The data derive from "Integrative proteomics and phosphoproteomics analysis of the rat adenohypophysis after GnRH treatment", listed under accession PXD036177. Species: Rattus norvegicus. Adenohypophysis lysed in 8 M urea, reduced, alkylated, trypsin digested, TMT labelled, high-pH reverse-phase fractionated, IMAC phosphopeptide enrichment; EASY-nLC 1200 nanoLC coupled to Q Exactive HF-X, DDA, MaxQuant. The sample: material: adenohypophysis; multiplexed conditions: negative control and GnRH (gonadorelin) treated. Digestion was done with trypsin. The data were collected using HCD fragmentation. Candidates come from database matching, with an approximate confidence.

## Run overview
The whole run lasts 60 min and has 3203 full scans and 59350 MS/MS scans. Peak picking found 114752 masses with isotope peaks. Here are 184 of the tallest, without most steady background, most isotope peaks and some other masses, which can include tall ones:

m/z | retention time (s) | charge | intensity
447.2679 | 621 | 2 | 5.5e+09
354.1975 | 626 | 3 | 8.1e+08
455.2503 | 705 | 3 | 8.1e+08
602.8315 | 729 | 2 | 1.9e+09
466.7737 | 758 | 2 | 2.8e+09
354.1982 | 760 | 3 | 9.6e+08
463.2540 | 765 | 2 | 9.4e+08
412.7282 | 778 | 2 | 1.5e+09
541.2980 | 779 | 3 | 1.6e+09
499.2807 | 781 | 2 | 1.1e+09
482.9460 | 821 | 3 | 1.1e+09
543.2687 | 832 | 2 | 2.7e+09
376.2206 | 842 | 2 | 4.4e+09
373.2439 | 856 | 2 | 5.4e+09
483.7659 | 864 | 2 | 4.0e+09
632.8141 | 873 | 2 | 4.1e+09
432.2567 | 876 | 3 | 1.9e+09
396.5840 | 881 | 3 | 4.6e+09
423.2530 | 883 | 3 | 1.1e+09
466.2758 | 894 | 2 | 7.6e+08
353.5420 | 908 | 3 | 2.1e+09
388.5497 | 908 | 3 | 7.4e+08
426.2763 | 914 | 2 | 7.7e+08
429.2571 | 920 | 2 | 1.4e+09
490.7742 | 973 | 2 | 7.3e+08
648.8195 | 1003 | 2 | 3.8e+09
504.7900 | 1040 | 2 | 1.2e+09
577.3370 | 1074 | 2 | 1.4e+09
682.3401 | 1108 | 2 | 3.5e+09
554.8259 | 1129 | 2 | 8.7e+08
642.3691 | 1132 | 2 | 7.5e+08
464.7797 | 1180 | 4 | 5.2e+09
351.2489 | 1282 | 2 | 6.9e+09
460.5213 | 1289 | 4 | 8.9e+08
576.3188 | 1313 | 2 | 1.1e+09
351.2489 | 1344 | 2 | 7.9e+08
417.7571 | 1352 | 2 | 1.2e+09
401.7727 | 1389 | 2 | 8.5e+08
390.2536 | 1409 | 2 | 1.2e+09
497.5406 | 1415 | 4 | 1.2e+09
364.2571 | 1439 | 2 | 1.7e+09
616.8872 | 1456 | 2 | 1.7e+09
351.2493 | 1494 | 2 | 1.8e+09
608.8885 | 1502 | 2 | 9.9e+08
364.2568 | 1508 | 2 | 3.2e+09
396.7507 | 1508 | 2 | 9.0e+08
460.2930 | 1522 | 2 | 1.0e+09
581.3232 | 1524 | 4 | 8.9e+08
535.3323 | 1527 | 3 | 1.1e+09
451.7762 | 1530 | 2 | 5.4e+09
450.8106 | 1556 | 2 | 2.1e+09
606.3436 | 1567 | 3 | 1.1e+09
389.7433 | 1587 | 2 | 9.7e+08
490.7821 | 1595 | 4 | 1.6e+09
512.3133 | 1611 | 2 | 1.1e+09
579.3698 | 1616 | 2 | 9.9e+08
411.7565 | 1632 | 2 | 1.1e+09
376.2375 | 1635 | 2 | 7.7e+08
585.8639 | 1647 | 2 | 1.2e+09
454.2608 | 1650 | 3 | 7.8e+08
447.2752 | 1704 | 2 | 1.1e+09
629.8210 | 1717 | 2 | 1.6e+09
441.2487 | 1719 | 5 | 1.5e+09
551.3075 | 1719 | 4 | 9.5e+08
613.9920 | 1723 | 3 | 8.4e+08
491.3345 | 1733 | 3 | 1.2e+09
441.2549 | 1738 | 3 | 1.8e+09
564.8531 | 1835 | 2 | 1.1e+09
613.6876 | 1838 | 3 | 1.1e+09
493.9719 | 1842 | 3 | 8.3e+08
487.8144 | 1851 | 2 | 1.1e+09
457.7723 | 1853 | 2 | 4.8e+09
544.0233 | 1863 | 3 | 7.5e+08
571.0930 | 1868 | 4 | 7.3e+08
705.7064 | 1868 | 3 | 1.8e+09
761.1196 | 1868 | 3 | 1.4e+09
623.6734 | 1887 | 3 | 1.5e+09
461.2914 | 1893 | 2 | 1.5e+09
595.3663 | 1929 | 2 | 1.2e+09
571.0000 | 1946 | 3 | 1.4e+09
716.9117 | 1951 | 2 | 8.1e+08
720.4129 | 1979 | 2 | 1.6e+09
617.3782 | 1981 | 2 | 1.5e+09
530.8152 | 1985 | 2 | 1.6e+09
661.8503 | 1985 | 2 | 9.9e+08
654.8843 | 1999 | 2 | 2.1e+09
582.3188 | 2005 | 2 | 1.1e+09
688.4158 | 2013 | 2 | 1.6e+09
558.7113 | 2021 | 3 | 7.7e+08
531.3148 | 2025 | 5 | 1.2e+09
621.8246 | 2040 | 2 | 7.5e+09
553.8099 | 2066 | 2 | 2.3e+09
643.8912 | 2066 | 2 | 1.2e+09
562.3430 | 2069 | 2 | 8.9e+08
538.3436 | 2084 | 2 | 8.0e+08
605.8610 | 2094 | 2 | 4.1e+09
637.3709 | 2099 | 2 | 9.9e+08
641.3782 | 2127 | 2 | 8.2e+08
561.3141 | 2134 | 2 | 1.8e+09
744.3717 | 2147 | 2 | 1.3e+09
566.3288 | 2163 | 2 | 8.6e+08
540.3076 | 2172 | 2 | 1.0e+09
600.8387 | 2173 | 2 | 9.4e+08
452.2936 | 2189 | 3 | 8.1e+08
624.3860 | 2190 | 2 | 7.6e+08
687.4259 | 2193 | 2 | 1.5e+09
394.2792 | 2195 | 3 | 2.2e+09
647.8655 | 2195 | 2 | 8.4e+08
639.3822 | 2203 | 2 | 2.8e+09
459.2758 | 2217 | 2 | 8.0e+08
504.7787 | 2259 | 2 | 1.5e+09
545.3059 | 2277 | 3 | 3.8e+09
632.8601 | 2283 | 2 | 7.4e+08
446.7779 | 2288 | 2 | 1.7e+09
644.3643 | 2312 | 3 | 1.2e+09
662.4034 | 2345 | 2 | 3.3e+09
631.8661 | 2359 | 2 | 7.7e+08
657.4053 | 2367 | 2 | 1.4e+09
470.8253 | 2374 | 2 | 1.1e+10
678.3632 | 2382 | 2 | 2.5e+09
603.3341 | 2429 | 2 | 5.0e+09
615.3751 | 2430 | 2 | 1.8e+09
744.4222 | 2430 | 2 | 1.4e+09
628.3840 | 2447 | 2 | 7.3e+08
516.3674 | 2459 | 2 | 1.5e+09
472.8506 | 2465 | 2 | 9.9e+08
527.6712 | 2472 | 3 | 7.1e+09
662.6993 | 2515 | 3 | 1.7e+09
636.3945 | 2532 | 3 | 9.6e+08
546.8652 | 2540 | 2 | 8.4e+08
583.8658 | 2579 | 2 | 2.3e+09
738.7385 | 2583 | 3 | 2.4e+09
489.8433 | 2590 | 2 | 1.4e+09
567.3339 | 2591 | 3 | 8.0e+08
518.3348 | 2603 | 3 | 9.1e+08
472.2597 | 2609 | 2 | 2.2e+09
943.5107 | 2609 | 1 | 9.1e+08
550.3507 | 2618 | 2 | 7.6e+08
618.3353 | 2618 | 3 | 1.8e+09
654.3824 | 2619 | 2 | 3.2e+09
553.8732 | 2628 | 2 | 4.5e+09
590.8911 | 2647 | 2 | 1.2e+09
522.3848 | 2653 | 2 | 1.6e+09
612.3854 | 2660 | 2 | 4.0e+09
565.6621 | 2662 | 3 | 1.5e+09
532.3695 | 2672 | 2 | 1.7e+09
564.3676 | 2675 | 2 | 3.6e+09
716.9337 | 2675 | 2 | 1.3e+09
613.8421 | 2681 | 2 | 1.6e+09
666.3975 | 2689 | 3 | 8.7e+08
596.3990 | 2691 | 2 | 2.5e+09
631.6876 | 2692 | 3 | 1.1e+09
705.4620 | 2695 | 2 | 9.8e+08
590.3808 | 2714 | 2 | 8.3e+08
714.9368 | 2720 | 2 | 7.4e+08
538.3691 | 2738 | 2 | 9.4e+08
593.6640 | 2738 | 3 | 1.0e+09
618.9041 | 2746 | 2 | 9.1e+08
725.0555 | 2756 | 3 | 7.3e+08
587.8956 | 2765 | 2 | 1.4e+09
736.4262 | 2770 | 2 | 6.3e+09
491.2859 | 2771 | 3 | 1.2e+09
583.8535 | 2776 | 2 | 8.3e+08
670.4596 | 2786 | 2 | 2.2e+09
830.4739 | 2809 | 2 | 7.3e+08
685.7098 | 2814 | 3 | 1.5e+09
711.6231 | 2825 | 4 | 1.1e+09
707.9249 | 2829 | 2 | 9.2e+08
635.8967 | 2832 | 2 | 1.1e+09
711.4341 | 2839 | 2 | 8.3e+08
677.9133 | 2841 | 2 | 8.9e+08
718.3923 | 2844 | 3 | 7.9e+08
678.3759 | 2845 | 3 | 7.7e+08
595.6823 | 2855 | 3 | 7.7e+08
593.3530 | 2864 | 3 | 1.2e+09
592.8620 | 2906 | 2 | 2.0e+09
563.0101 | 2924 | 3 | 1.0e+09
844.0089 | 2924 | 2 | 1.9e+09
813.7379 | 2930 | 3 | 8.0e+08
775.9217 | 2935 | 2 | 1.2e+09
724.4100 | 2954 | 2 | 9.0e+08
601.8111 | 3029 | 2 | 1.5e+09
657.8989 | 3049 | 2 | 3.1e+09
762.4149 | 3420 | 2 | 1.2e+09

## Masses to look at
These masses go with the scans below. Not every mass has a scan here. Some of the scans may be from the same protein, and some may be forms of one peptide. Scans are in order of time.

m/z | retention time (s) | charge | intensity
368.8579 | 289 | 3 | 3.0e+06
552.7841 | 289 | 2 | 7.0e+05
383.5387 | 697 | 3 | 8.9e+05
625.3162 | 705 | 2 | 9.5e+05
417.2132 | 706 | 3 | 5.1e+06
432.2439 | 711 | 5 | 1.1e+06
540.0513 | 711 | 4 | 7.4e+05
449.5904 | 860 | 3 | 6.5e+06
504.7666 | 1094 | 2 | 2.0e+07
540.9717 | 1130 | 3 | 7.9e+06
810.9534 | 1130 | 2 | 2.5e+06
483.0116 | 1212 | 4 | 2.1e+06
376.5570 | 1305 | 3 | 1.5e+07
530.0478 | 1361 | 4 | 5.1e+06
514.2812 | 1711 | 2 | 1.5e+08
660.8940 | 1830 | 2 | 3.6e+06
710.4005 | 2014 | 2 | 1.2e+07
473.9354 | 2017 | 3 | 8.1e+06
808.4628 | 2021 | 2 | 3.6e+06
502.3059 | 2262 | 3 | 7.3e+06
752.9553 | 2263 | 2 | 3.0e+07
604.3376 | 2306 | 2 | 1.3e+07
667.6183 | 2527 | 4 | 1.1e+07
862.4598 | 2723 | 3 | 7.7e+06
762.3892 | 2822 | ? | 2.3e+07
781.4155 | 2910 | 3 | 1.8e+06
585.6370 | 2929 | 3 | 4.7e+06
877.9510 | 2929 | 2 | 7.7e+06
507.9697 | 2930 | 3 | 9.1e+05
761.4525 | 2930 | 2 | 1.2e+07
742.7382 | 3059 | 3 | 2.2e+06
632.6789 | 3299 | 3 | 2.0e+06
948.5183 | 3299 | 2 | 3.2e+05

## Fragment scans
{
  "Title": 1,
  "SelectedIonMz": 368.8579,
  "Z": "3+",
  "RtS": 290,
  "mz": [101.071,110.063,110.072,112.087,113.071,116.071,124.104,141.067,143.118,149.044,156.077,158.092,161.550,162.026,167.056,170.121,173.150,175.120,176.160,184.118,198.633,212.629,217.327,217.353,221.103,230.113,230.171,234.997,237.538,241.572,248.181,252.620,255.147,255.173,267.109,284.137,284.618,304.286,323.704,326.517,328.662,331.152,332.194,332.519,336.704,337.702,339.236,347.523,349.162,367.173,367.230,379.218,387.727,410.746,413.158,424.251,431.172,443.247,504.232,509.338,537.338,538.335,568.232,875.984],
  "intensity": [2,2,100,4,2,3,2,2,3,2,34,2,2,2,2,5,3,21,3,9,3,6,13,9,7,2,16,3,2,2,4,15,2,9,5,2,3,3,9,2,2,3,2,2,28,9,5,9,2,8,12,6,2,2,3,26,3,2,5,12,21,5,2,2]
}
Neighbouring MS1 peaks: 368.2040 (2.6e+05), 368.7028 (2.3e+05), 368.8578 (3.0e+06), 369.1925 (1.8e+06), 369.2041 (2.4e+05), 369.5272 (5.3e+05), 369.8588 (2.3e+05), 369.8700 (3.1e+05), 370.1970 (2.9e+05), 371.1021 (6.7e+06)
Call: (+229.16)-HGIHM(+15.99)QH, probability 99%
From: Low molecular weight phosphotyrosine protein phosphatase (Acp1, P41498)
Interpreted peaks:
  110.072 immonium H
  156.077 y1+
  424.251 b2+
  537.338 b3+
  230.171 tag ion
  252.620 y4-CH4SO++
  367.230 b1+
  509.338 a3+
  184.118 b1++
  347.523 parent-CH4SO+++
  337.702 b4++
  367.173 y3-CH4SO+
  212.629 b2++
  267.109 y2-NH3+
  504.232 y4-CH4SO+
  339.236 a1+
  431.172 y3+
  284.618 y4++
  413.158 y3-H2O+
  101.071 immonium Q
  568.232 y4+
  284.137 y2+

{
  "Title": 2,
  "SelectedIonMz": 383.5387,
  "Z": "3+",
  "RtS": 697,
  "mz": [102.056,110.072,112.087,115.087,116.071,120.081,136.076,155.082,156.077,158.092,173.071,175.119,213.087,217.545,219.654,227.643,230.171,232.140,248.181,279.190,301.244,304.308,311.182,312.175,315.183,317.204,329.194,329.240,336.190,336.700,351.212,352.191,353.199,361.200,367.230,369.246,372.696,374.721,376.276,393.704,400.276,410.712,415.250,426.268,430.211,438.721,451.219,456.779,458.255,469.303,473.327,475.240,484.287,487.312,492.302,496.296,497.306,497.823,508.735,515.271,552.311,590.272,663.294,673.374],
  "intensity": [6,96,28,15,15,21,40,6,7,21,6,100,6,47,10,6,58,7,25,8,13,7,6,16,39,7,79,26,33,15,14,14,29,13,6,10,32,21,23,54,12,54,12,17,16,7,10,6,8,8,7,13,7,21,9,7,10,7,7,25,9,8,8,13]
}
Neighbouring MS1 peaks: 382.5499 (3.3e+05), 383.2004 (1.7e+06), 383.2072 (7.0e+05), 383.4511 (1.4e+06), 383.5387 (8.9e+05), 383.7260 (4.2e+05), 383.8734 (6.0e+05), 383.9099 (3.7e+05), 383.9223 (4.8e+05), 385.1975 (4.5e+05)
Call: (+229.16)-GRFDDPGR, probability 55%; else something else, probability 45%
From: RNA helicase (Ddx3y, A0A8I6A7A4), if the peptide is right
Interpreted peaks:
  175.119 y1+
  329.194 y3+
  230.171 tag ion
  410.712 b5++
  353.199 b4++
  112.087 immonium R-NH3
  158.092 y1-NH3+
  120.081 immonium F
  426.268 b2-NH3+
  232.140 y2+
  311.182 y3-H2O+

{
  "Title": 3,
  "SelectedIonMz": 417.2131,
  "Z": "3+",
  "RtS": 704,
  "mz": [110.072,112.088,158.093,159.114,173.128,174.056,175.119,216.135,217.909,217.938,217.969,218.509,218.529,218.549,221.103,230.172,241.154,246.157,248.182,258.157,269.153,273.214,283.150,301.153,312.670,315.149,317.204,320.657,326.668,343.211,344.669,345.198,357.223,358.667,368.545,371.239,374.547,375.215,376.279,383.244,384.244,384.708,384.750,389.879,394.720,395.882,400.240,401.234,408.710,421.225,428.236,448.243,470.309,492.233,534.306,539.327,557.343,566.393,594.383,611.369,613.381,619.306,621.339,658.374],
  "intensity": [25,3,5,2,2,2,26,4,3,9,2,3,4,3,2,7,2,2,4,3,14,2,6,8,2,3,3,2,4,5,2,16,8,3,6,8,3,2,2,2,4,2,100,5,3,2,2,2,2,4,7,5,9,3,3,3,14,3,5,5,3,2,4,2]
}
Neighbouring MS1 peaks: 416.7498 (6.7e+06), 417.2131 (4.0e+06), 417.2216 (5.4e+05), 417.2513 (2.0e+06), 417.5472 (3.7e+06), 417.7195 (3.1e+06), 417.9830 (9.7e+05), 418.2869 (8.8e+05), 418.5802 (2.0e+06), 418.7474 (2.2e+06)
Call: (+229.16)-DM(+15.99)HSLVM(+15.99)R, probability 99%
From: SPRY domain-containing protein 7 (Spryd7, Q5M7T2)
Interpreted peaks:
  175.119 y1+
  110.072 immonium H
  345.198 b1+
  557.343 y5-CH4SO+
  470.309 y4-CH4SO+
  357.223 y3-CH4SO+
  230.172 tag ion
  428.236 b2-CH4SO+
  158.093 y1-NH3+
  421.225 y3+
  621.339 y5+
  534.306 y4+
  358.667 b4++
  112.088 immonium R-NH3
  258.157 y2-CH4SO+
  317.204 a1+
  492.233 b2+
  315.149 b3++
  395.882 parent-CH4SO+++

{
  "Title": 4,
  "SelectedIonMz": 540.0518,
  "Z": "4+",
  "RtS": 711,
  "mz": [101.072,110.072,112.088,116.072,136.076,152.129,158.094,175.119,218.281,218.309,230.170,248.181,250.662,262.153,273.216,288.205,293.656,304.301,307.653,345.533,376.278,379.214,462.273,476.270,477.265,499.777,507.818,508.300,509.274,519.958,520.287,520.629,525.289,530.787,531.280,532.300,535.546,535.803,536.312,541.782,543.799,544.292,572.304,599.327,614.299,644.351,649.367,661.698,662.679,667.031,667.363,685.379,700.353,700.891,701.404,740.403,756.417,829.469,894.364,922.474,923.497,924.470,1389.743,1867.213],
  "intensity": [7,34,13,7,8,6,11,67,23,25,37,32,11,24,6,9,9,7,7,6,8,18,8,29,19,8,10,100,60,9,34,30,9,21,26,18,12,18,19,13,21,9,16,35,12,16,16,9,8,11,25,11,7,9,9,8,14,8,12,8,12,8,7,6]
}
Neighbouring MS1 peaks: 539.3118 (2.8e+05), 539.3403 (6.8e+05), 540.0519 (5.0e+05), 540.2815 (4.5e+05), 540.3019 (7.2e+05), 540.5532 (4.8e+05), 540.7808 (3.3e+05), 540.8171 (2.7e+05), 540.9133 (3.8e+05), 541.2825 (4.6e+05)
Call: (+229.16)-NRQEITDK(+229.16)DHTVSR, probability 99%
From: Rho-associated protein kinase 1 (Rock1, Q63644)
Interpreted peaks:
  175.119 y1+
  230.170 tag ion
  599.327 y5+
  520.287 b9+++
  110.072 immonium H
  262.153 y2+
  543.799 b7++
  536.312 y7++
  535.803 parent-NH3++++
  379.214 b4++
  644.351 y9++
  756.417 y11-H2O++
  112.088 immonium R-NH3
  535.546 parent-H2O++++
  250.662 b2++
  158.094 y1-NH3+
  661.698 b13+++
  700.891 y10++
  462.273 y4+
  740.403 b4-NH3+
  101.072 immonium Q

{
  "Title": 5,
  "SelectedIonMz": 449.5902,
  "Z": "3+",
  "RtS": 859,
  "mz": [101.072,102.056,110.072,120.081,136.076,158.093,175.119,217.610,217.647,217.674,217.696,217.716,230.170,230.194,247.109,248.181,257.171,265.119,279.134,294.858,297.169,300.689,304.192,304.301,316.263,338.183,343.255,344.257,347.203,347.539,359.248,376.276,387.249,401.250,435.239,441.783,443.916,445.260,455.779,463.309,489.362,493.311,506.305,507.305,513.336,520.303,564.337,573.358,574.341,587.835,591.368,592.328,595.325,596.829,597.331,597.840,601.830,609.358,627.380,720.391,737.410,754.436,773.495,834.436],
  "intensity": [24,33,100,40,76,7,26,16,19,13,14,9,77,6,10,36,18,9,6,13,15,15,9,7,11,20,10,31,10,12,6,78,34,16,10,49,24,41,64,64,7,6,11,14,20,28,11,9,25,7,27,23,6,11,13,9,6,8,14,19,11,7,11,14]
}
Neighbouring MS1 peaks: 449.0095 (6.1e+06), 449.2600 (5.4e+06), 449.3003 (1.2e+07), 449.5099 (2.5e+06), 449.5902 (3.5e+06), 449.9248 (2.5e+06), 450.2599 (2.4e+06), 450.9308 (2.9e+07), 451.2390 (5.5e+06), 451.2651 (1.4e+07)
Call: (+229.16)-TNFQNHK(+229.16), probability 95%
From: Rho-associated protein kinase 1 (Rock1, Q63644)
Interpreted peaks:
  110.072 immonium H
  376.276 y1+
  230.170 tag ion
  445.260 b2+
  120.081 immonium F
  101.072 immonium Q
  443.916 parent-NH3+++
  592.328 b3+
  513.336 y2+
  720.391 b4+
  257.171 y2++
  834.436 b5+
  627.380 y3+
  564.337 a3+
  359.248 y1-NH3+

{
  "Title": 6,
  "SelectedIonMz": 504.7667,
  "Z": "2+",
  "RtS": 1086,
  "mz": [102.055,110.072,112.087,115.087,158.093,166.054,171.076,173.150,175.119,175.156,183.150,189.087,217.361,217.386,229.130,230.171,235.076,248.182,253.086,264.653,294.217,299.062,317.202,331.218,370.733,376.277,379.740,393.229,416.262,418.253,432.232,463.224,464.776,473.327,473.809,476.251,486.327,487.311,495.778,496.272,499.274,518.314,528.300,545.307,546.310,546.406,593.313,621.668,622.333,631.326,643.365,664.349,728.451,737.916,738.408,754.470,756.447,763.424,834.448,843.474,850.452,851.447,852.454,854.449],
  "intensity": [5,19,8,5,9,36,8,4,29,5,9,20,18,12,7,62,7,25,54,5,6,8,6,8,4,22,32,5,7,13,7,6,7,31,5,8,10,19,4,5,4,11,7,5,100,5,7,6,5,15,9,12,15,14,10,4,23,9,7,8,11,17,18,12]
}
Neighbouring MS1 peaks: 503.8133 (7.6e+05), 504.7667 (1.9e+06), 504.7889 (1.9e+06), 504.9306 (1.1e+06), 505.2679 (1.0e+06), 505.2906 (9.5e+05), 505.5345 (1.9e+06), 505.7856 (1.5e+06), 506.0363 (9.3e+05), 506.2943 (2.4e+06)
Call: (+229.16)-TSQPLSM(+15.99), probability 99%
From: Histidine--tRNA ligase, cytoplasmic (Hars1, Q4QQV4)
Interpreted peaks:
  546.310 b3+
  230.171 tag ion
  253.086 y2+
  166.054 y1+
  756.447 b5+
  189.087 y2-CH4SO+
  728.451 a5+
  418.253 b2+
  518.314 a3+
  643.365 b4+
  331.218 b1+
  843.474 b6+
  235.076 y2-H2O+
  528.300 b3-H2O+
  463.224 y4+
  102.055 y1-CH4SO+
Apparently also in the isolation window: (+229.16)-YAEAVAR (2+, m/z 504.79): y1+ 175.119, y4+ 416.262, y5+ 545.307, b3+ 593.313, b4+ 664.349, b5+ 763.424

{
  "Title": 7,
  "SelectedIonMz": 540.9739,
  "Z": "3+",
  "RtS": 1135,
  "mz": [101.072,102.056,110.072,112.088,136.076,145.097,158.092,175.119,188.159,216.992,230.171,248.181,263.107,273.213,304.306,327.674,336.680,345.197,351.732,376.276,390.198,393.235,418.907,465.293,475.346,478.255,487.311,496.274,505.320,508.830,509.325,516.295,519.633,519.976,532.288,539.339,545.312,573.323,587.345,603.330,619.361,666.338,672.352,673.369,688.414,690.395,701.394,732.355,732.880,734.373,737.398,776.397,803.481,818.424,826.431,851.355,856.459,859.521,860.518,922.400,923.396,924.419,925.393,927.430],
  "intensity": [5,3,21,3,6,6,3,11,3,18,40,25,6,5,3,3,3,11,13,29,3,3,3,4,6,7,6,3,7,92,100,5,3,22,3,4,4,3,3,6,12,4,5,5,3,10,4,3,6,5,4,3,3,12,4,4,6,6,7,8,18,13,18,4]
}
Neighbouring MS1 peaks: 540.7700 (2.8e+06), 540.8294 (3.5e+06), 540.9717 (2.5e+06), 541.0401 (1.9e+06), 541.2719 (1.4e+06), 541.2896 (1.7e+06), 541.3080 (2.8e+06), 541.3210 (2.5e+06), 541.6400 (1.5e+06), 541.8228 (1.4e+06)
Call: (+229.16)-ASQSSQLANEK(+229.16), probability 99%
From: Rho-associated protein kinase 1 (Rock1, Q63644)
Interpreted peaks:
  230.171 tag ion
  376.276 y1+
  619.361 y3+
  818.424 b6+
  690.395 y4+
  505.320 y2+
  603.330 b4+
  487.311 y2-H2O+
  273.213 a1+
  672.352 b5-H2O+
  101.072 immonium Q
  673.369 y4-NH3+
  516.295 b3+
  803.481 y5+
  393.235 y5-H2O++
  102.056 immonium E

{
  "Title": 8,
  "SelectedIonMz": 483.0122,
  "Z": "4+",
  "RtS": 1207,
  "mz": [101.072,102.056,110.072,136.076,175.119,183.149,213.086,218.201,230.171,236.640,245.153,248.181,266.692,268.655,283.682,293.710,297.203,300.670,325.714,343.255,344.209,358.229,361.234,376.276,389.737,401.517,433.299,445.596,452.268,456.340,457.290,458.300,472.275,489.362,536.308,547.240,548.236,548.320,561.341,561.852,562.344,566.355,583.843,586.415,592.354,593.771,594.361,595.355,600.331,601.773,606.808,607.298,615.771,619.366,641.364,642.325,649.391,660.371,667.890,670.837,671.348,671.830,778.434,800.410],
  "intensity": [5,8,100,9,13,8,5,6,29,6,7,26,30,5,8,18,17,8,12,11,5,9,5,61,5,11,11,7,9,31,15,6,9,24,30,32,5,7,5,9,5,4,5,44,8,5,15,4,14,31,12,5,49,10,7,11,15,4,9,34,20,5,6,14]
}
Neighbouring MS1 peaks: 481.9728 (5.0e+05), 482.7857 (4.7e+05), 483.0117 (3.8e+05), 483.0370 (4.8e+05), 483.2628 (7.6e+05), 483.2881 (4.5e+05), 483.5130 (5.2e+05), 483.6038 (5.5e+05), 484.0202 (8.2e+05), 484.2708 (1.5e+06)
Call: (+229.16)-C(+57.02)C(+57.02)RDGGTGHIPLK(+229.16), probability 90%
From: SPRY domain-containing protein 7 (Spryd7, Q5M7T2)
Interpreted peaks:
  110.072 immonium H
  376.276 y1+
  615.771 b9++
  586.415 y3+
  547.240 b8++
  230.171 tag ion
  489.362 y2+
  293.710 y3++
Apparently also in the isolation window: (+229.16)-NQQAELC(+57.02)K(+229.16) (3+, m/z 483.60): b2+ 472.275, y2+ 536.308, b3+ 600.331, y3+ 649.391, y4+ 778.434, b5+ 800.410

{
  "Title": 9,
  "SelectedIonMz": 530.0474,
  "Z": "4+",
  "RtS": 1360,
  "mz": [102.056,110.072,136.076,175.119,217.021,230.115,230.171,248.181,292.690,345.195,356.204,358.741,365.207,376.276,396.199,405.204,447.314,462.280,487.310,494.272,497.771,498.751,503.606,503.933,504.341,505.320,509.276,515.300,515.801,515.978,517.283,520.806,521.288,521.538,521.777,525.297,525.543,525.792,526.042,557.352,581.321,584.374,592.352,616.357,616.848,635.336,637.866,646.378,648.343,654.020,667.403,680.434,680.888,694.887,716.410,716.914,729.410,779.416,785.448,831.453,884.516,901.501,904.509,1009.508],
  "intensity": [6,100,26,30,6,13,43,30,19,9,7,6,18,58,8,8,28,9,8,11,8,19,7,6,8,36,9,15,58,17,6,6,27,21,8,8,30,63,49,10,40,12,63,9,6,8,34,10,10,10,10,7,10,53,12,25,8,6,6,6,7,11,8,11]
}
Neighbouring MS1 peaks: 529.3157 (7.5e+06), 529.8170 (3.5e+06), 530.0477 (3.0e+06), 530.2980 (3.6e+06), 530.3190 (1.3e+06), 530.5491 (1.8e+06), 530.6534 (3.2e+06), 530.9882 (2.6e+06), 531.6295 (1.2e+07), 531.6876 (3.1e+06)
Call: (+229.16)-K(+229.16)EAQDMLNHSEK(+229.16), probability 99%
From: Rho-associated protein kinase 1 (Rock1, Q63644)
Interpreted peaks:
  110.072 immonium H
  592.352 y3+
  525.792 parent-NH3++++
  515.801 b5++
  376.276 y1+
  694.887 b8++
  526.042 parent-NH3++++ M+1
  230.171 tag ion
  581.321 b6++
  505.320 y2+
  637.866 b7++
  525.543 parent-H2O++++
  365.207 y4++
  509.276 b9+++
  487.310 y2-H2O+
  729.410 y4+
  356.204 y4-H2O++
  358.741 b2++
  102.056 immonium E

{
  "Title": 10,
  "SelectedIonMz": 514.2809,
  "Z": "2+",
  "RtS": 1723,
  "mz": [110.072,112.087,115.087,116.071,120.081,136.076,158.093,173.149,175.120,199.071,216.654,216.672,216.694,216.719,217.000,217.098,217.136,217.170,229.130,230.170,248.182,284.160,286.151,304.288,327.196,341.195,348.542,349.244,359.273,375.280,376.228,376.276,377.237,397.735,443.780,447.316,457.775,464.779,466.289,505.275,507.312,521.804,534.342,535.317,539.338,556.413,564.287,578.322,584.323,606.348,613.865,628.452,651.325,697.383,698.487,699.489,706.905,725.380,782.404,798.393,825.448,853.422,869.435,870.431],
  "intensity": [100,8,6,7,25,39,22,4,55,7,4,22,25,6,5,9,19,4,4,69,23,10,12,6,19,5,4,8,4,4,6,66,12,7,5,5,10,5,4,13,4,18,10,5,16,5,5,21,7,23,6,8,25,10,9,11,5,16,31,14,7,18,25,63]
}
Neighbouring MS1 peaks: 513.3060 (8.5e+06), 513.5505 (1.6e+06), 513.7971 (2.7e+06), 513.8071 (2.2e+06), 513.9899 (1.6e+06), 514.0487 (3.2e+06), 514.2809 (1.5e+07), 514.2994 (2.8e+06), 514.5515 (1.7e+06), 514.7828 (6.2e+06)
Call: (+229.16)-FSGGFGAR, probability 85%; else something else, probability 15%
From: RNA helicase (Ddx3y, A0A8I6A7A4)
Interpreted peaks:
  230.170 tag ion
  175.120 y1+
  782.404 b6+
  120.081 immonium F
  651.325 y7+
  158.093 y1-NH3+
  578.322 b4+
  725.380 b5+
  505.275 parent-H2O++
  377.237 b1+
  286.151 y3-NH3+
  349.244 a1+
  112.087 immonium R-NH3
  564.287 y6+
  229.130 y2-NH3+

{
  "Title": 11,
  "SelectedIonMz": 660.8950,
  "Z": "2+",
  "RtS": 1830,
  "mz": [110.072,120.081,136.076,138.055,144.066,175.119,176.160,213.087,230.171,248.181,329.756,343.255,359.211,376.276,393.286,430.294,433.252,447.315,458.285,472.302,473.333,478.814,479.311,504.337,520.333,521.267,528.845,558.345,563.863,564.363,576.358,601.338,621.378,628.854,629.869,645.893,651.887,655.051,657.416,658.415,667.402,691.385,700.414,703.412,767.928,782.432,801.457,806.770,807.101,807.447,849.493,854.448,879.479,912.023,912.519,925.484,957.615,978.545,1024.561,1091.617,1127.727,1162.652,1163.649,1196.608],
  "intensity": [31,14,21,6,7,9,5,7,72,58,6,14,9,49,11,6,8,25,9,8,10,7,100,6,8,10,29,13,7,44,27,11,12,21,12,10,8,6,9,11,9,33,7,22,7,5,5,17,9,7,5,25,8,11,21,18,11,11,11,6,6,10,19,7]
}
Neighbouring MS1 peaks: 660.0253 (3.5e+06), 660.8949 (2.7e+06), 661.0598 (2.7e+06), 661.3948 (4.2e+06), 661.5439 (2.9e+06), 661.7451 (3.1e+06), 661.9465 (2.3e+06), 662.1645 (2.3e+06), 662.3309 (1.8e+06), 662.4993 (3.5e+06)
Call: (+229.16)-LEEVTGSK(+229.16), probability 99%
From: 2-(3-amino-3-carboxypropyl)histidine synthase subunit 2 (Dph2, Q568Y2)
Interpreted peaks:
  230.171 tag ion
  376.276 y1+
  703.412 y5-NH3+
  343.255 b1+
  621.378 y4+
  978.545 y7+
  601.338 b3+
  651.887 parent-H2O++
  472.302 b2+
  520.333 y3+
  700.414 b4+
  801.457 b5+
  849.493 y6+
Apparently also in the isolation window: (+229.16)-K(+229.16)VVGDVAYDEAK(+229.16) (3+, m/z 661.06): y2+ 447.315, y3+ 576.358, y4+ 691.385, y5+ 854.448, y6+ 925.484, b5+ 957.615, y7+ 1024.561, b7+ 1127.727, y9+ 1196.608

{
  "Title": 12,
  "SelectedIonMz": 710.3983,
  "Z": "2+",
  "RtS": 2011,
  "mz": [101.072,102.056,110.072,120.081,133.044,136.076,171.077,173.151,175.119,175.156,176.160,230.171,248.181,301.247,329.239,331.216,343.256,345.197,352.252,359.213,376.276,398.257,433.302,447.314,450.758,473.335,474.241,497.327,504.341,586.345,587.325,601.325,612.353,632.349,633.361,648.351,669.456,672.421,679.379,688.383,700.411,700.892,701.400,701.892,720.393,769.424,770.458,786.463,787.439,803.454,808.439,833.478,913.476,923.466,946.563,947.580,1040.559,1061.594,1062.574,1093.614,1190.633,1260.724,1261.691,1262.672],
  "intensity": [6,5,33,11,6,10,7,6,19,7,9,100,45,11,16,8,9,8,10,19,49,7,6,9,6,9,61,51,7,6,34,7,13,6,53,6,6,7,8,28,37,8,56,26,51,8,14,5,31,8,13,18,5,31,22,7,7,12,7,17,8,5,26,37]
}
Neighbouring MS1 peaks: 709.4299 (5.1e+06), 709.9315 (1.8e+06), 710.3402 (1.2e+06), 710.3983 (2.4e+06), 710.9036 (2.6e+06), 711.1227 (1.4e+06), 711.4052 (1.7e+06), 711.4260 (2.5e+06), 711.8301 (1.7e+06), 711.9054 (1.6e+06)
Call: (+229.16)-EDLISPC(+57.02)K(+229.16), probability 99%
From: a variant or close relative of Rho-associated protein kinase 1 (Rock1, Q63644)
Interpreted peaks:
  230.171 tag ion
  474.241 b2+
  701.400 parent-H2O++
  633.361 y3+
  720.393 y4+
  376.276 y1+
  700.411 b4+
  587.325 b3+
  787.439 b5+
  701.892 parent-NH3++
  946.563 y6+
  359.213 b1+
  833.478 y5+
  1061.594 y7+
  331.216 a1+
  133.044 immonium C(cam)
  102.056 immonium E

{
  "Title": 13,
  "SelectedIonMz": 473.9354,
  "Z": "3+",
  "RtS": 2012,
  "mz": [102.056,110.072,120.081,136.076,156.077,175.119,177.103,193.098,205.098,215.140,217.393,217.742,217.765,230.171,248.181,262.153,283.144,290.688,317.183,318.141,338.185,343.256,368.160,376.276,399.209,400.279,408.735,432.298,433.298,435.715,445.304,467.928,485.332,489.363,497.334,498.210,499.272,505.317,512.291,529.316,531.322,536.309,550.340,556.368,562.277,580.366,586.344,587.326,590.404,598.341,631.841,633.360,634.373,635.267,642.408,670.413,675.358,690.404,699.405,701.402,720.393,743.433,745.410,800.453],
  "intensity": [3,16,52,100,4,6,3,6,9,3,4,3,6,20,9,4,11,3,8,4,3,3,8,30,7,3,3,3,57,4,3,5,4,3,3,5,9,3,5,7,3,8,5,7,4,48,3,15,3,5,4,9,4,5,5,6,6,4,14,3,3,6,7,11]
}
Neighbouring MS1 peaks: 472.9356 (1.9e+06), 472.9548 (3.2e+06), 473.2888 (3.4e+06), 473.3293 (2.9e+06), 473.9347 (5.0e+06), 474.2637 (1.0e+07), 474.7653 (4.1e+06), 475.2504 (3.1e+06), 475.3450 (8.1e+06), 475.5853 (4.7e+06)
The same neutral mass as scan 12, at another charge and at about the same time. The peaks in common include scan 12's b3+, y1+, y3+ and y4+.
Call: (+229.16)-EDLISPC(+57.02)K(+229.16), probability 90%
From: a variant or close relative of Rho-associated protein kinase 1 (Rock1, Q63644)
Interpreted peaks:
  376.276 y1+
  230.171 tag ion
  587.326 b3+
  633.360 y3+
  536.309 y2+
  317.183 y3++
  467.928 parent-H2O+++
  102.056 immonium E
  720.393 y4+

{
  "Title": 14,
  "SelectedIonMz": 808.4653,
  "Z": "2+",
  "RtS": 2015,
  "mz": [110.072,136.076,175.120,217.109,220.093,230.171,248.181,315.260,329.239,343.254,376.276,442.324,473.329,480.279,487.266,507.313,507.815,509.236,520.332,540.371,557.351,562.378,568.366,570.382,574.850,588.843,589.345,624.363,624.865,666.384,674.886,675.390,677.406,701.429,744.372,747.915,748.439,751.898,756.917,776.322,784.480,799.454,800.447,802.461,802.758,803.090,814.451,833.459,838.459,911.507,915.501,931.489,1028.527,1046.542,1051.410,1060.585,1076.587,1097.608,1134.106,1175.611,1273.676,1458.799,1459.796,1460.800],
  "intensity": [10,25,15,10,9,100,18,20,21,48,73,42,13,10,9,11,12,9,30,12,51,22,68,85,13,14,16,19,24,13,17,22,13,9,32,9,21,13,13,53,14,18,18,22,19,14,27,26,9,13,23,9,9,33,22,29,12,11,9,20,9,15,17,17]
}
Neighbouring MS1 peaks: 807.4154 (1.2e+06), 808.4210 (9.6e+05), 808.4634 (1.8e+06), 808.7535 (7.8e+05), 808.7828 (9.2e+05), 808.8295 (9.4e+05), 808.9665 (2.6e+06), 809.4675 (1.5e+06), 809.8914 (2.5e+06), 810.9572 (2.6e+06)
Call: (+229.16)-IVEQDTMPPK(+229.16), probability 99%
From: RNA helicase (Ddx3y, A0A8I6A7A4)
Interpreted peaks:
  230.171 tag ion
  570.382 y3+
  376.276 y1+
  343.254 b1+
  442.324 b2+
  1046.542 b7+
  814.451 b5+
  915.501 b6+
  315.260 a1+
  799.454 parent-H2O++
  473.329 y2+
  1273.676 y9+
  701.429 y4+
  1028.527 b7-H2O+

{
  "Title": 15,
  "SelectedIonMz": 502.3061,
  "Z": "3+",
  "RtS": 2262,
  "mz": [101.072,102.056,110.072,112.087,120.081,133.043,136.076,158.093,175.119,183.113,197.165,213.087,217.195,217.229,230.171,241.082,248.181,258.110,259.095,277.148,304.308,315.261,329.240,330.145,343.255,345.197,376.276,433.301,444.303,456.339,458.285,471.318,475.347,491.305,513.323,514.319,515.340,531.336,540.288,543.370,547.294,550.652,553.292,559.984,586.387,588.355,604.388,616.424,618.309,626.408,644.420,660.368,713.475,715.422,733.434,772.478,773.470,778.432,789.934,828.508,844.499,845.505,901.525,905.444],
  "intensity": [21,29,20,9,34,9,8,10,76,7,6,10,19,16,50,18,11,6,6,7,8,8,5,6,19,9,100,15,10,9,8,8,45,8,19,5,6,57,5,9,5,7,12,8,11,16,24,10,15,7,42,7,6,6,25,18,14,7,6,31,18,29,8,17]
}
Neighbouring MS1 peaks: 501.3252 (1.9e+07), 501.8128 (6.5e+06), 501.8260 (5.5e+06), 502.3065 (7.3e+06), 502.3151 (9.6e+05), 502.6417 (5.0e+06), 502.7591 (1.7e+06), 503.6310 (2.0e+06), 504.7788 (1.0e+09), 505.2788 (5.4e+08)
Call: (+229.16)-ITSLQEEVK(+229.16), probability 99%
From: Rho-associated protein kinase 1 (Rock1, Q63644)
Interpreted peaks:
  376.276 y1+
  531.336 b3+
  230.171 tag ion
  475.347 y2+
  644.420 b4+
  102.056 immonium E
  733.434 y4+
  604.388 y3+
  101.072 immonium Q
  343.255 b1+
  513.323 b3-H2O+
  772.478 b5+
  616.424 a4+
  444.303 b2+
  315.261 a1+
  901.525 b6+
  626.408 b4-H2O+
  715.422 y4-H2O+

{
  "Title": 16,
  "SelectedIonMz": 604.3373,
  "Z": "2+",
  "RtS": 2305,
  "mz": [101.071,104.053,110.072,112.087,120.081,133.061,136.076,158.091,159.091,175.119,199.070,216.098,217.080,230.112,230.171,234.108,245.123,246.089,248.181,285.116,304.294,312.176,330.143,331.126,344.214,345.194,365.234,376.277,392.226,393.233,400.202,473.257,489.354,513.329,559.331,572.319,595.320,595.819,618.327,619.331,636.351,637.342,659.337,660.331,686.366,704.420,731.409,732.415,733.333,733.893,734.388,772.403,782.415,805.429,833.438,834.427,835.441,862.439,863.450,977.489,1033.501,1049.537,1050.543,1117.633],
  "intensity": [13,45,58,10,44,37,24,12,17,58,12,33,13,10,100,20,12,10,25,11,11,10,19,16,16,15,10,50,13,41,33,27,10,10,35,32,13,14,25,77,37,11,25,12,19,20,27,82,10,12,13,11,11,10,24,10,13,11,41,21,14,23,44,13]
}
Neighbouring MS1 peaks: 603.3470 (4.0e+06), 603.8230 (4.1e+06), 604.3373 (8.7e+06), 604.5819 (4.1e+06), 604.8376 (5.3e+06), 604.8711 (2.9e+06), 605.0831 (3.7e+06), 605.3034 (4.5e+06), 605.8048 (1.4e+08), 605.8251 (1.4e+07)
Call: (+229.16)-NIDNFLSR, probability 98%
From: Rho-associated protein kinase 1 (Rock1, Q63644)
Interpreted peaks:
  230.171 tag ion
  619.331 y5-NH3+
  175.119 y1+
  120.081 immonium F
  636.351 y5+
  572.319 b3+
  618.327 y5-H2O+
  833.438 b5+
  686.366 b4+
  344.214 b1+
  595.819 parent-NH3++
  245.123 y2-NH3+
  158.091 y1-NH3+
  112.087 immonium R-NH3

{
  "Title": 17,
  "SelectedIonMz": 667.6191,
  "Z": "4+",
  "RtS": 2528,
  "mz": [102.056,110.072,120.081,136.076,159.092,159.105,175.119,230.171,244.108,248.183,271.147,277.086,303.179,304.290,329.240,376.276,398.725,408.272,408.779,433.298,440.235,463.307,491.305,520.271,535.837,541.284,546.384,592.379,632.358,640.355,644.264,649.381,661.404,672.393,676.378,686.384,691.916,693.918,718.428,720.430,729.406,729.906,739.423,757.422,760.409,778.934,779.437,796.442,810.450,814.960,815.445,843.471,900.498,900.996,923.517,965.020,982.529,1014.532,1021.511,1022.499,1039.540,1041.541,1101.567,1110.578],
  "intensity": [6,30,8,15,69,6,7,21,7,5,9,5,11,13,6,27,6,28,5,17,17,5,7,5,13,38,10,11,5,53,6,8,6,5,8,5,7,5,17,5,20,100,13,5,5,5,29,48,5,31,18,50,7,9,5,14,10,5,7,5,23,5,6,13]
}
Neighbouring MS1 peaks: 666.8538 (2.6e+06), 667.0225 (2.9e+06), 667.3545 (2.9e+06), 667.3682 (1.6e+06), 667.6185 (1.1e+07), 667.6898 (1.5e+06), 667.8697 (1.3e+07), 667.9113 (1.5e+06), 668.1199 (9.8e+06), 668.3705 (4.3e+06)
Call: (+229.16)-EVK(+229.16)PGTLC(+57.02)DVAGWGVVTHAGR, probability 99%
From: Complement factor D (Cfd, P32038)
Interpreted peaks:
  729.906 b9++
  159.092 immonium W
  640.355 y6+
  843.471 b12++
  796.442 y8+
  541.284 y5+
  814.960 b11++
  110.072 immonium H
  779.437 b10++
  408.272 b3++
  1039.540 y10+
  230.171 tag ion
  440.235 y4+
  965.020 b14++
  739.423 y7+
  1110.578 y11+
  535.837 b6++
  303.179 y3+
  592.379 b7++
  982.529 y9+
  271.147 y5++
  175.119 y1+
  244.108 int(GW)
  398.725 y8++
  102.056 immonium E
  672.393 b8++
  520.271 y10++

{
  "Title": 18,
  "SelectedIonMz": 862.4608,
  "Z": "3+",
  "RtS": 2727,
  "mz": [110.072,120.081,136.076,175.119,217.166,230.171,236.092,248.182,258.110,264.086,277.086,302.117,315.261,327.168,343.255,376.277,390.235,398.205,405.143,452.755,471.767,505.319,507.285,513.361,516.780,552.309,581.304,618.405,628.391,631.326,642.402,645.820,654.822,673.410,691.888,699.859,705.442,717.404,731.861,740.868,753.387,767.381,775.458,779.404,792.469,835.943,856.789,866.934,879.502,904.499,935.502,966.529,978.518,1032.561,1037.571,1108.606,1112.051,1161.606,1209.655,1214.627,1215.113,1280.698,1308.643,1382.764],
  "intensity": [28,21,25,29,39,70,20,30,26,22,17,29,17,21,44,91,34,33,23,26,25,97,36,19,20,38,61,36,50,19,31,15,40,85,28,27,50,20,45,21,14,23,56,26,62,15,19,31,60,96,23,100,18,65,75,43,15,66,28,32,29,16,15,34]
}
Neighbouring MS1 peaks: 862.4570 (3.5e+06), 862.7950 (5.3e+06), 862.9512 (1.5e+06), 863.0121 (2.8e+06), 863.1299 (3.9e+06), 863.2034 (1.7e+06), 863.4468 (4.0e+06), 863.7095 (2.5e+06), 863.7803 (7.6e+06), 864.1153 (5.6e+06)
Call: (+229.16)-SQADK(+229.16)DYYQLQAVLEAER, probability 90%
From: Rho-associated protein kinase 1 (Rock1, Q63644)
Interpreted peaks:
  230.171 tag ion
  1032.561 b14-H2O++
  552.309 b6++
  175.119 y1+
  779.404 b9++
  136.076 immonium Y
  935.502 b12++
  856.789 parent-NH3+++
  631.326 b4+
  835.943 b10++

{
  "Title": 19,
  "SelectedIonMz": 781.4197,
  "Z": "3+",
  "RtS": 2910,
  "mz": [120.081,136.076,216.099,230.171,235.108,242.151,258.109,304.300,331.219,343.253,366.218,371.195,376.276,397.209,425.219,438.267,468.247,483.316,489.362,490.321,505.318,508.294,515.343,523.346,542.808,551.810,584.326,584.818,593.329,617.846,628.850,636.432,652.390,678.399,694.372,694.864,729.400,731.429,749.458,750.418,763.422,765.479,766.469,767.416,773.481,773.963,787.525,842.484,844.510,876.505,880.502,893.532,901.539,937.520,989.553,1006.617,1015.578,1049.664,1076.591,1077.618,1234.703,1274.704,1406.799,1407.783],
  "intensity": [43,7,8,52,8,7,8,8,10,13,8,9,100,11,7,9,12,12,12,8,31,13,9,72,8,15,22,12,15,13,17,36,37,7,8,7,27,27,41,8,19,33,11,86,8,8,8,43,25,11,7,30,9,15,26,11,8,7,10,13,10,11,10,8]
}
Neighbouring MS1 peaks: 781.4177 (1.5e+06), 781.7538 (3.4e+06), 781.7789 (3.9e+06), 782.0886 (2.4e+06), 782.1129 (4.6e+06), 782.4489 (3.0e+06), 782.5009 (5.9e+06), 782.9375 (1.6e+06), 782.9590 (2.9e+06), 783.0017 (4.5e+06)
Call: (+229.16)-LEQELFSGGNTGIN(+0.98)FEK(+229.16), probability 99%
From: RNA helicase (Ddx3y, A0A8I6A7A4)
Interpreted peaks:
  376.276 y1+
  767.416 y4+
  230.171 tag ion
  120.081 immonium F
  842.484 b5+
  652.390 y3+
  505.318 y2+
  729.400 b4+
  989.553 b6+
  937.520 y6+
  343.253 b1+
  1076.591 b7+
  371.195 int(QEL)
  880.502 y5+

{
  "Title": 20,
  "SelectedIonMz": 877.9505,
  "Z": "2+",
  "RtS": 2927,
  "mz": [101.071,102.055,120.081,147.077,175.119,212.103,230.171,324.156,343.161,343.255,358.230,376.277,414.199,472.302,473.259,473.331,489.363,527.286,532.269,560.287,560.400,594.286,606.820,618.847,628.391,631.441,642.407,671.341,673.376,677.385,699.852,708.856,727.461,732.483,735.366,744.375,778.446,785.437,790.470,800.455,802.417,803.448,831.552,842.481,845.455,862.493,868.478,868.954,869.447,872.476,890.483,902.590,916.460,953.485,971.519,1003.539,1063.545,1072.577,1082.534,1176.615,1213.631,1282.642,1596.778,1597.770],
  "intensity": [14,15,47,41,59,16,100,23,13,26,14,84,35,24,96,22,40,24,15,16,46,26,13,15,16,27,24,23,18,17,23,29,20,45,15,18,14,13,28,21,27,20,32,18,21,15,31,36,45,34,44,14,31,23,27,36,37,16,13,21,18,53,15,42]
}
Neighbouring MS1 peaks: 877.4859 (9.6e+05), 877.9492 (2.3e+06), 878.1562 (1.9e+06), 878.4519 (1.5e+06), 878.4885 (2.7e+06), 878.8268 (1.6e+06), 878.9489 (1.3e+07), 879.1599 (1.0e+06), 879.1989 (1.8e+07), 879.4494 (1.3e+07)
Call: (+229.16)-GADSLENFLFQER, probability 99%
From: RNA helicase (Ddx3y, A0A8I6A7A4)
Interpreted peaks:
  230.171 tag ion
  473.259 b3+
  175.119 y1+
  1282.642 y10+
  120.081 immonium F
  869.447 parent-NH3++
  1063.545 b8+
  868.954 parent-H2O++
  916.460 b7+
  802.417 b6+
  953.485 y7+
  1176.615 b9+
  673.376 b5+
  560.287 b4+
  102.055 immonium E
  358.230 b2+
  101.071 immonium Q
  1082.534 y8+

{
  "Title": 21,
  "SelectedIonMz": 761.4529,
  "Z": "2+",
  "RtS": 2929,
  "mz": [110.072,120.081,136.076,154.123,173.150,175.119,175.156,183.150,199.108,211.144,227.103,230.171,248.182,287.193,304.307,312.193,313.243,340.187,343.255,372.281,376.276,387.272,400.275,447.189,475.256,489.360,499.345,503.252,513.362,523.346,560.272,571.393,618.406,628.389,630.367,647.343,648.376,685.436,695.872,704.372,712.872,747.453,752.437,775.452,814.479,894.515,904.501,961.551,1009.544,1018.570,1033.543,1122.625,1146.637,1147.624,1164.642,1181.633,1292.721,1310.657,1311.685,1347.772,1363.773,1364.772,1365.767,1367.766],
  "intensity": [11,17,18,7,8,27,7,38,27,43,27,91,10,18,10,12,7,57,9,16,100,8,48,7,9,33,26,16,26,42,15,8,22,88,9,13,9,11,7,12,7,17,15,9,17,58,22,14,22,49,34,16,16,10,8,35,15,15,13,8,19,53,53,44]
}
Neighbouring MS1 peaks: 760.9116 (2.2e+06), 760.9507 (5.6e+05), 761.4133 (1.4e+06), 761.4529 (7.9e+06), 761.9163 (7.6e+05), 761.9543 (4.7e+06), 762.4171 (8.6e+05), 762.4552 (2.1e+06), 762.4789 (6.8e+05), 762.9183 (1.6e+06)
Call: (+229.16)-GLLDFEEIK(+229.16), probability 99%
From: a variant or close relative of Cadherin-related neuronal receptor 9 (Pcdha9, Q767I3)
Interpreted peaks:
  376.276 y1+
  230.171 tag ion
  628.389 b4+
  894.515 y5+
  400.275 b2+
  1033.543 b7+
  489.360 y2+
  513.362 b3+
  618.406 y3+
  1009.544 y6+
  904.501 b6+
  287.193 b1+
  120.081 immonium F
  747.453 y4+
  1122.625 y7+
  1146.637 b8+
  372.281 a2+
  775.452 b5+

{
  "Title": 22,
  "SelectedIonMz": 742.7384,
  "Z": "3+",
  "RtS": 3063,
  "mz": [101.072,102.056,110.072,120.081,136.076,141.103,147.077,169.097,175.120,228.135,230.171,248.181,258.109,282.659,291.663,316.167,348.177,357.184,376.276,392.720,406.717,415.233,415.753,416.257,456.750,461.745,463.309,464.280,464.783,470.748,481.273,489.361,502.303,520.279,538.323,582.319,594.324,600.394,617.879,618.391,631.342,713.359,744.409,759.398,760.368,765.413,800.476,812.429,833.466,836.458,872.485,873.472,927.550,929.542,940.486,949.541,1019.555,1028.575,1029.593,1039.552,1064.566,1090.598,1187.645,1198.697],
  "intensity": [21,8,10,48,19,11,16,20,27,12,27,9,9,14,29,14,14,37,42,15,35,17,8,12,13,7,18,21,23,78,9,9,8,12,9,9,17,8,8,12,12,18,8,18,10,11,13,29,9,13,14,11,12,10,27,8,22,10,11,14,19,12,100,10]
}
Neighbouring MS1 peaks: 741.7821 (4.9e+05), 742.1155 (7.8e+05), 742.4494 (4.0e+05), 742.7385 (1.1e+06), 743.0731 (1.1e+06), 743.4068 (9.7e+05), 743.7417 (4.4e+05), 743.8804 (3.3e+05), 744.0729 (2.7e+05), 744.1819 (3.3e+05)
Call: (+229.16)-NHTMVQVPAFLQELVDR, probability 99%
From: Ubiquitin carboxyl-terminal hydrolase 48 (Usp48, Q76LT8)
Interpreted peaks:
  1187.645 y10+
  470.748 b6++
  120.081 immonium F
  357.184 b4++
  406.717 b5++
  812.429 b5+
  291.663 b3++
  230.171 tag ion
  175.120 y1+
  940.486 b6+
  1019.555 y8+
  101.072 immonium Q
  169.097 int(PA)
  713.359 b4+
  759.398 y6+
  594.324 y10++
  415.233 int(VPAF)
  1039.552 b7+
  872.485 y7+
  348.177 b4-H2O++
  316.167 int(PAF)
  282.659 b3-H2O++
  228.135 int(VQ)
  1090.598 y9+
  520.279 b7++
  631.342 y5+
  141.103 int(PA-CO)
  873.472 y15++
  110.072 immonium H
  582.319 b3+
  481.273 b2+
  258.109 int(QE)
  502.303 y4+
  102.056 immonium E
  461.745 b6-H2O++
Apparently also in the isolation window: (+229.16)-LGSIAEIDLGVPPPIM(+15.99)K(+229.16) (3+, m/z 742.11): y1+ 376.276, b4+ 600.394, b6+ 800.476, y6+ 927.550, b10+ 1198.697

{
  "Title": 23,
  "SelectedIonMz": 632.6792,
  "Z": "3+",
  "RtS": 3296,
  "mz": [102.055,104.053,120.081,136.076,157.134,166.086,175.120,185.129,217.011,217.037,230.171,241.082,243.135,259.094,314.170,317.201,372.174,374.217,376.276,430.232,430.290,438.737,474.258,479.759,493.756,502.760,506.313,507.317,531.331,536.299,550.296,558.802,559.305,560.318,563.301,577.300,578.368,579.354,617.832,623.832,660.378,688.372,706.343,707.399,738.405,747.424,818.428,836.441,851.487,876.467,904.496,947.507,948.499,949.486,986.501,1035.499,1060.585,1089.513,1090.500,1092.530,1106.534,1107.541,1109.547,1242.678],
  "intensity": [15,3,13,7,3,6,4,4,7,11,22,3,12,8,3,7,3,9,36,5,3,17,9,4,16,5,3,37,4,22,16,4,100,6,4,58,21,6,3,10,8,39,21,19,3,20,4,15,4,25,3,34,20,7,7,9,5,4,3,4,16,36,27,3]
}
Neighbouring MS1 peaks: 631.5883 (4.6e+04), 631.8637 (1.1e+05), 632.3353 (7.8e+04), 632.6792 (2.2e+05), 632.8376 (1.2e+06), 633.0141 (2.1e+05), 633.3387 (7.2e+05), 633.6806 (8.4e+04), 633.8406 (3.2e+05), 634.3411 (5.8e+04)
Call: (+229.16)-GFEALEALEEAMK(+229.16), probability 99%
From: Poly [ADP-ribose] polymerase (Parp3, A0A8I5ZLL0)
Interpreted peaks:
  507.317 y2+
  376.276 y1+
  947.507 b7+
  876.467 b6+
  230.171 tag ion
  747.424 b5+
  707.399 y4+
  836.441 y5+
  102.055 immonium E
  120.081 immonium F
  1060.585 b8+
  563.301 b3+
  818.428 y5-H2O+
  104.053 immonium M
  372.174 int(LEE)
  314.170 int(EAL)

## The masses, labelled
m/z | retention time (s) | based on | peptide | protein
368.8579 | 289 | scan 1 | (+229.16)-HGIHM(+15.99)QH | Acp1
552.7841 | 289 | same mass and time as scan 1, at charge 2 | (+229.16)-HGIHM(+15.99)QH | Acp1
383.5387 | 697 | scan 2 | (+229.16)-GRFDDPGR (uncertain) | Ddx3y, if the peptide is right
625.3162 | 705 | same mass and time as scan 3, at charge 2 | (+229.16)-DM(+15.99)HSLVM(+15.99)R | Spryd7
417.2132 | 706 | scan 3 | (+229.16)-DM(+15.99)HSLVM(+15.99)R | Spryd7
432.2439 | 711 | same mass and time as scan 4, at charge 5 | (+229.16)-NRQEITDK(+229.16)DHTVSR | Rock1
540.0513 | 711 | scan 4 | (+229.16)-NRQEITDK(+229.16)DHTVSR | Rock1
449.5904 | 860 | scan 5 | (+229.16)-TNFQNHK(+229.16) | Rock1
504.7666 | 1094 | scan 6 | (+229.16)-TSQPLSM(+15.99) | Hars1
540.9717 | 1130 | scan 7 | (+229.16)-ASQSSQLANEK(+229.16) | Rock1
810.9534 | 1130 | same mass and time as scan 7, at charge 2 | (+229.16)-ASQSSQLANEK(+229.16) | Rock1
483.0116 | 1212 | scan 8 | (+229.16)-C(+57.02)C(+57.02)RDGGTGHIPLK(+229.16) | Spryd7
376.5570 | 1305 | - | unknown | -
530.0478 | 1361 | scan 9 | (+229.16)-K(+229.16)EAQDMLNHSEK(+229.16) | Rock1
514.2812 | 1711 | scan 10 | (+229.16)-FSGGFGAR | Ddx3y
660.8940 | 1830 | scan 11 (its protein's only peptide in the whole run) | (+229.16)-LEEVTGSK(+229.16) | Dph2 (rests on one peptide)
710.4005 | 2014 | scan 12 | (+229.16)-EDLISPC(+57.02)K(+229.16) | a variant or close relative of Rock1
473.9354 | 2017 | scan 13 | (+229.16)-EDLISPC(+57.02)K(+229.16) | a variant or close relative of Rock1
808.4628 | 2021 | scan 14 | (+229.16)-IVEQDTMPPK(+229.16) | Ddx3y
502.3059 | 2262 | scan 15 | (+229.16)-ITSLQEEVK(+229.16) | Rock1
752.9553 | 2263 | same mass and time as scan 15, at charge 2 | (+229.16)-ITSLQEEVK(+229.16) | Rock1
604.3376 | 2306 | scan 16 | (+229.16)-NIDNFLSR | Rock1
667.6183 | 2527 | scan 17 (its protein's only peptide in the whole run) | (+229.16)-EVK(+229.16)PGTLC(+57.02)DVAGWGVVTHAGR | Cfd (rests on one peptide)
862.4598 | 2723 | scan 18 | (+229.16)-SQADK(+229.16)DYYQLQAVLEAER | Rock1
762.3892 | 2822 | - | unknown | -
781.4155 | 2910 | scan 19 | (+229.16)-LEQELFSGGNTGIN(+0.98)FEK(+229.16) | Ddx3y
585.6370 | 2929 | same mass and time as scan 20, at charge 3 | (+229.16)-GADSLENFLFQER | Ddx3y
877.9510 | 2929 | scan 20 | (+229.16)-GADSLENFLFQER | Ddx3y
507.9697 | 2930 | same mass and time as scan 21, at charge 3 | (+229.16)-GLLDFEEIK(+229.16) | a variant or close relative of Pcdha9
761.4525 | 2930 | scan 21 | (+229.16)-GLLDFEEIK(+229.16) | a variant or close relative of Pcdha9
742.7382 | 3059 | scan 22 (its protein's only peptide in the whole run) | (+229.16)-NHTMVQVPAFLQELVDR | Usp48 (rests on one peptide)
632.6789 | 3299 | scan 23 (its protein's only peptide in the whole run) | (+229.16)-GFEALEALEEAMK(+229.16) | Parp3 (rests on one peptide)
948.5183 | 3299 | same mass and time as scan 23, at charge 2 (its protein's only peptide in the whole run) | (+229.16)-GFEALEALEEAMK(+229.16) | Parp3 (rests on one peptide)

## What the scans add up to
- Scans 3 and 8: 2 peptides of SPRY domain-containing protein 7 (Spryd7, Q5M7T2). These scans cover residues 11-23 and 96-103 of its 196 residues.
- Scans 4, 5, 7, 9, 12, 13, 15, 16 and 18: 8 peptides of Rho-associated protein kinase 1 (Rock1, Q63644) or of its close relatives.
- Scans 10, 14, 19 and 20: 4 peptides of RNA helicase (Ddx3y, A0A8I6A7A4). These scans cover residues 139-155, 357-366, 446-458 and 607-614 of its 674 residues. Scan 2 may belong here too.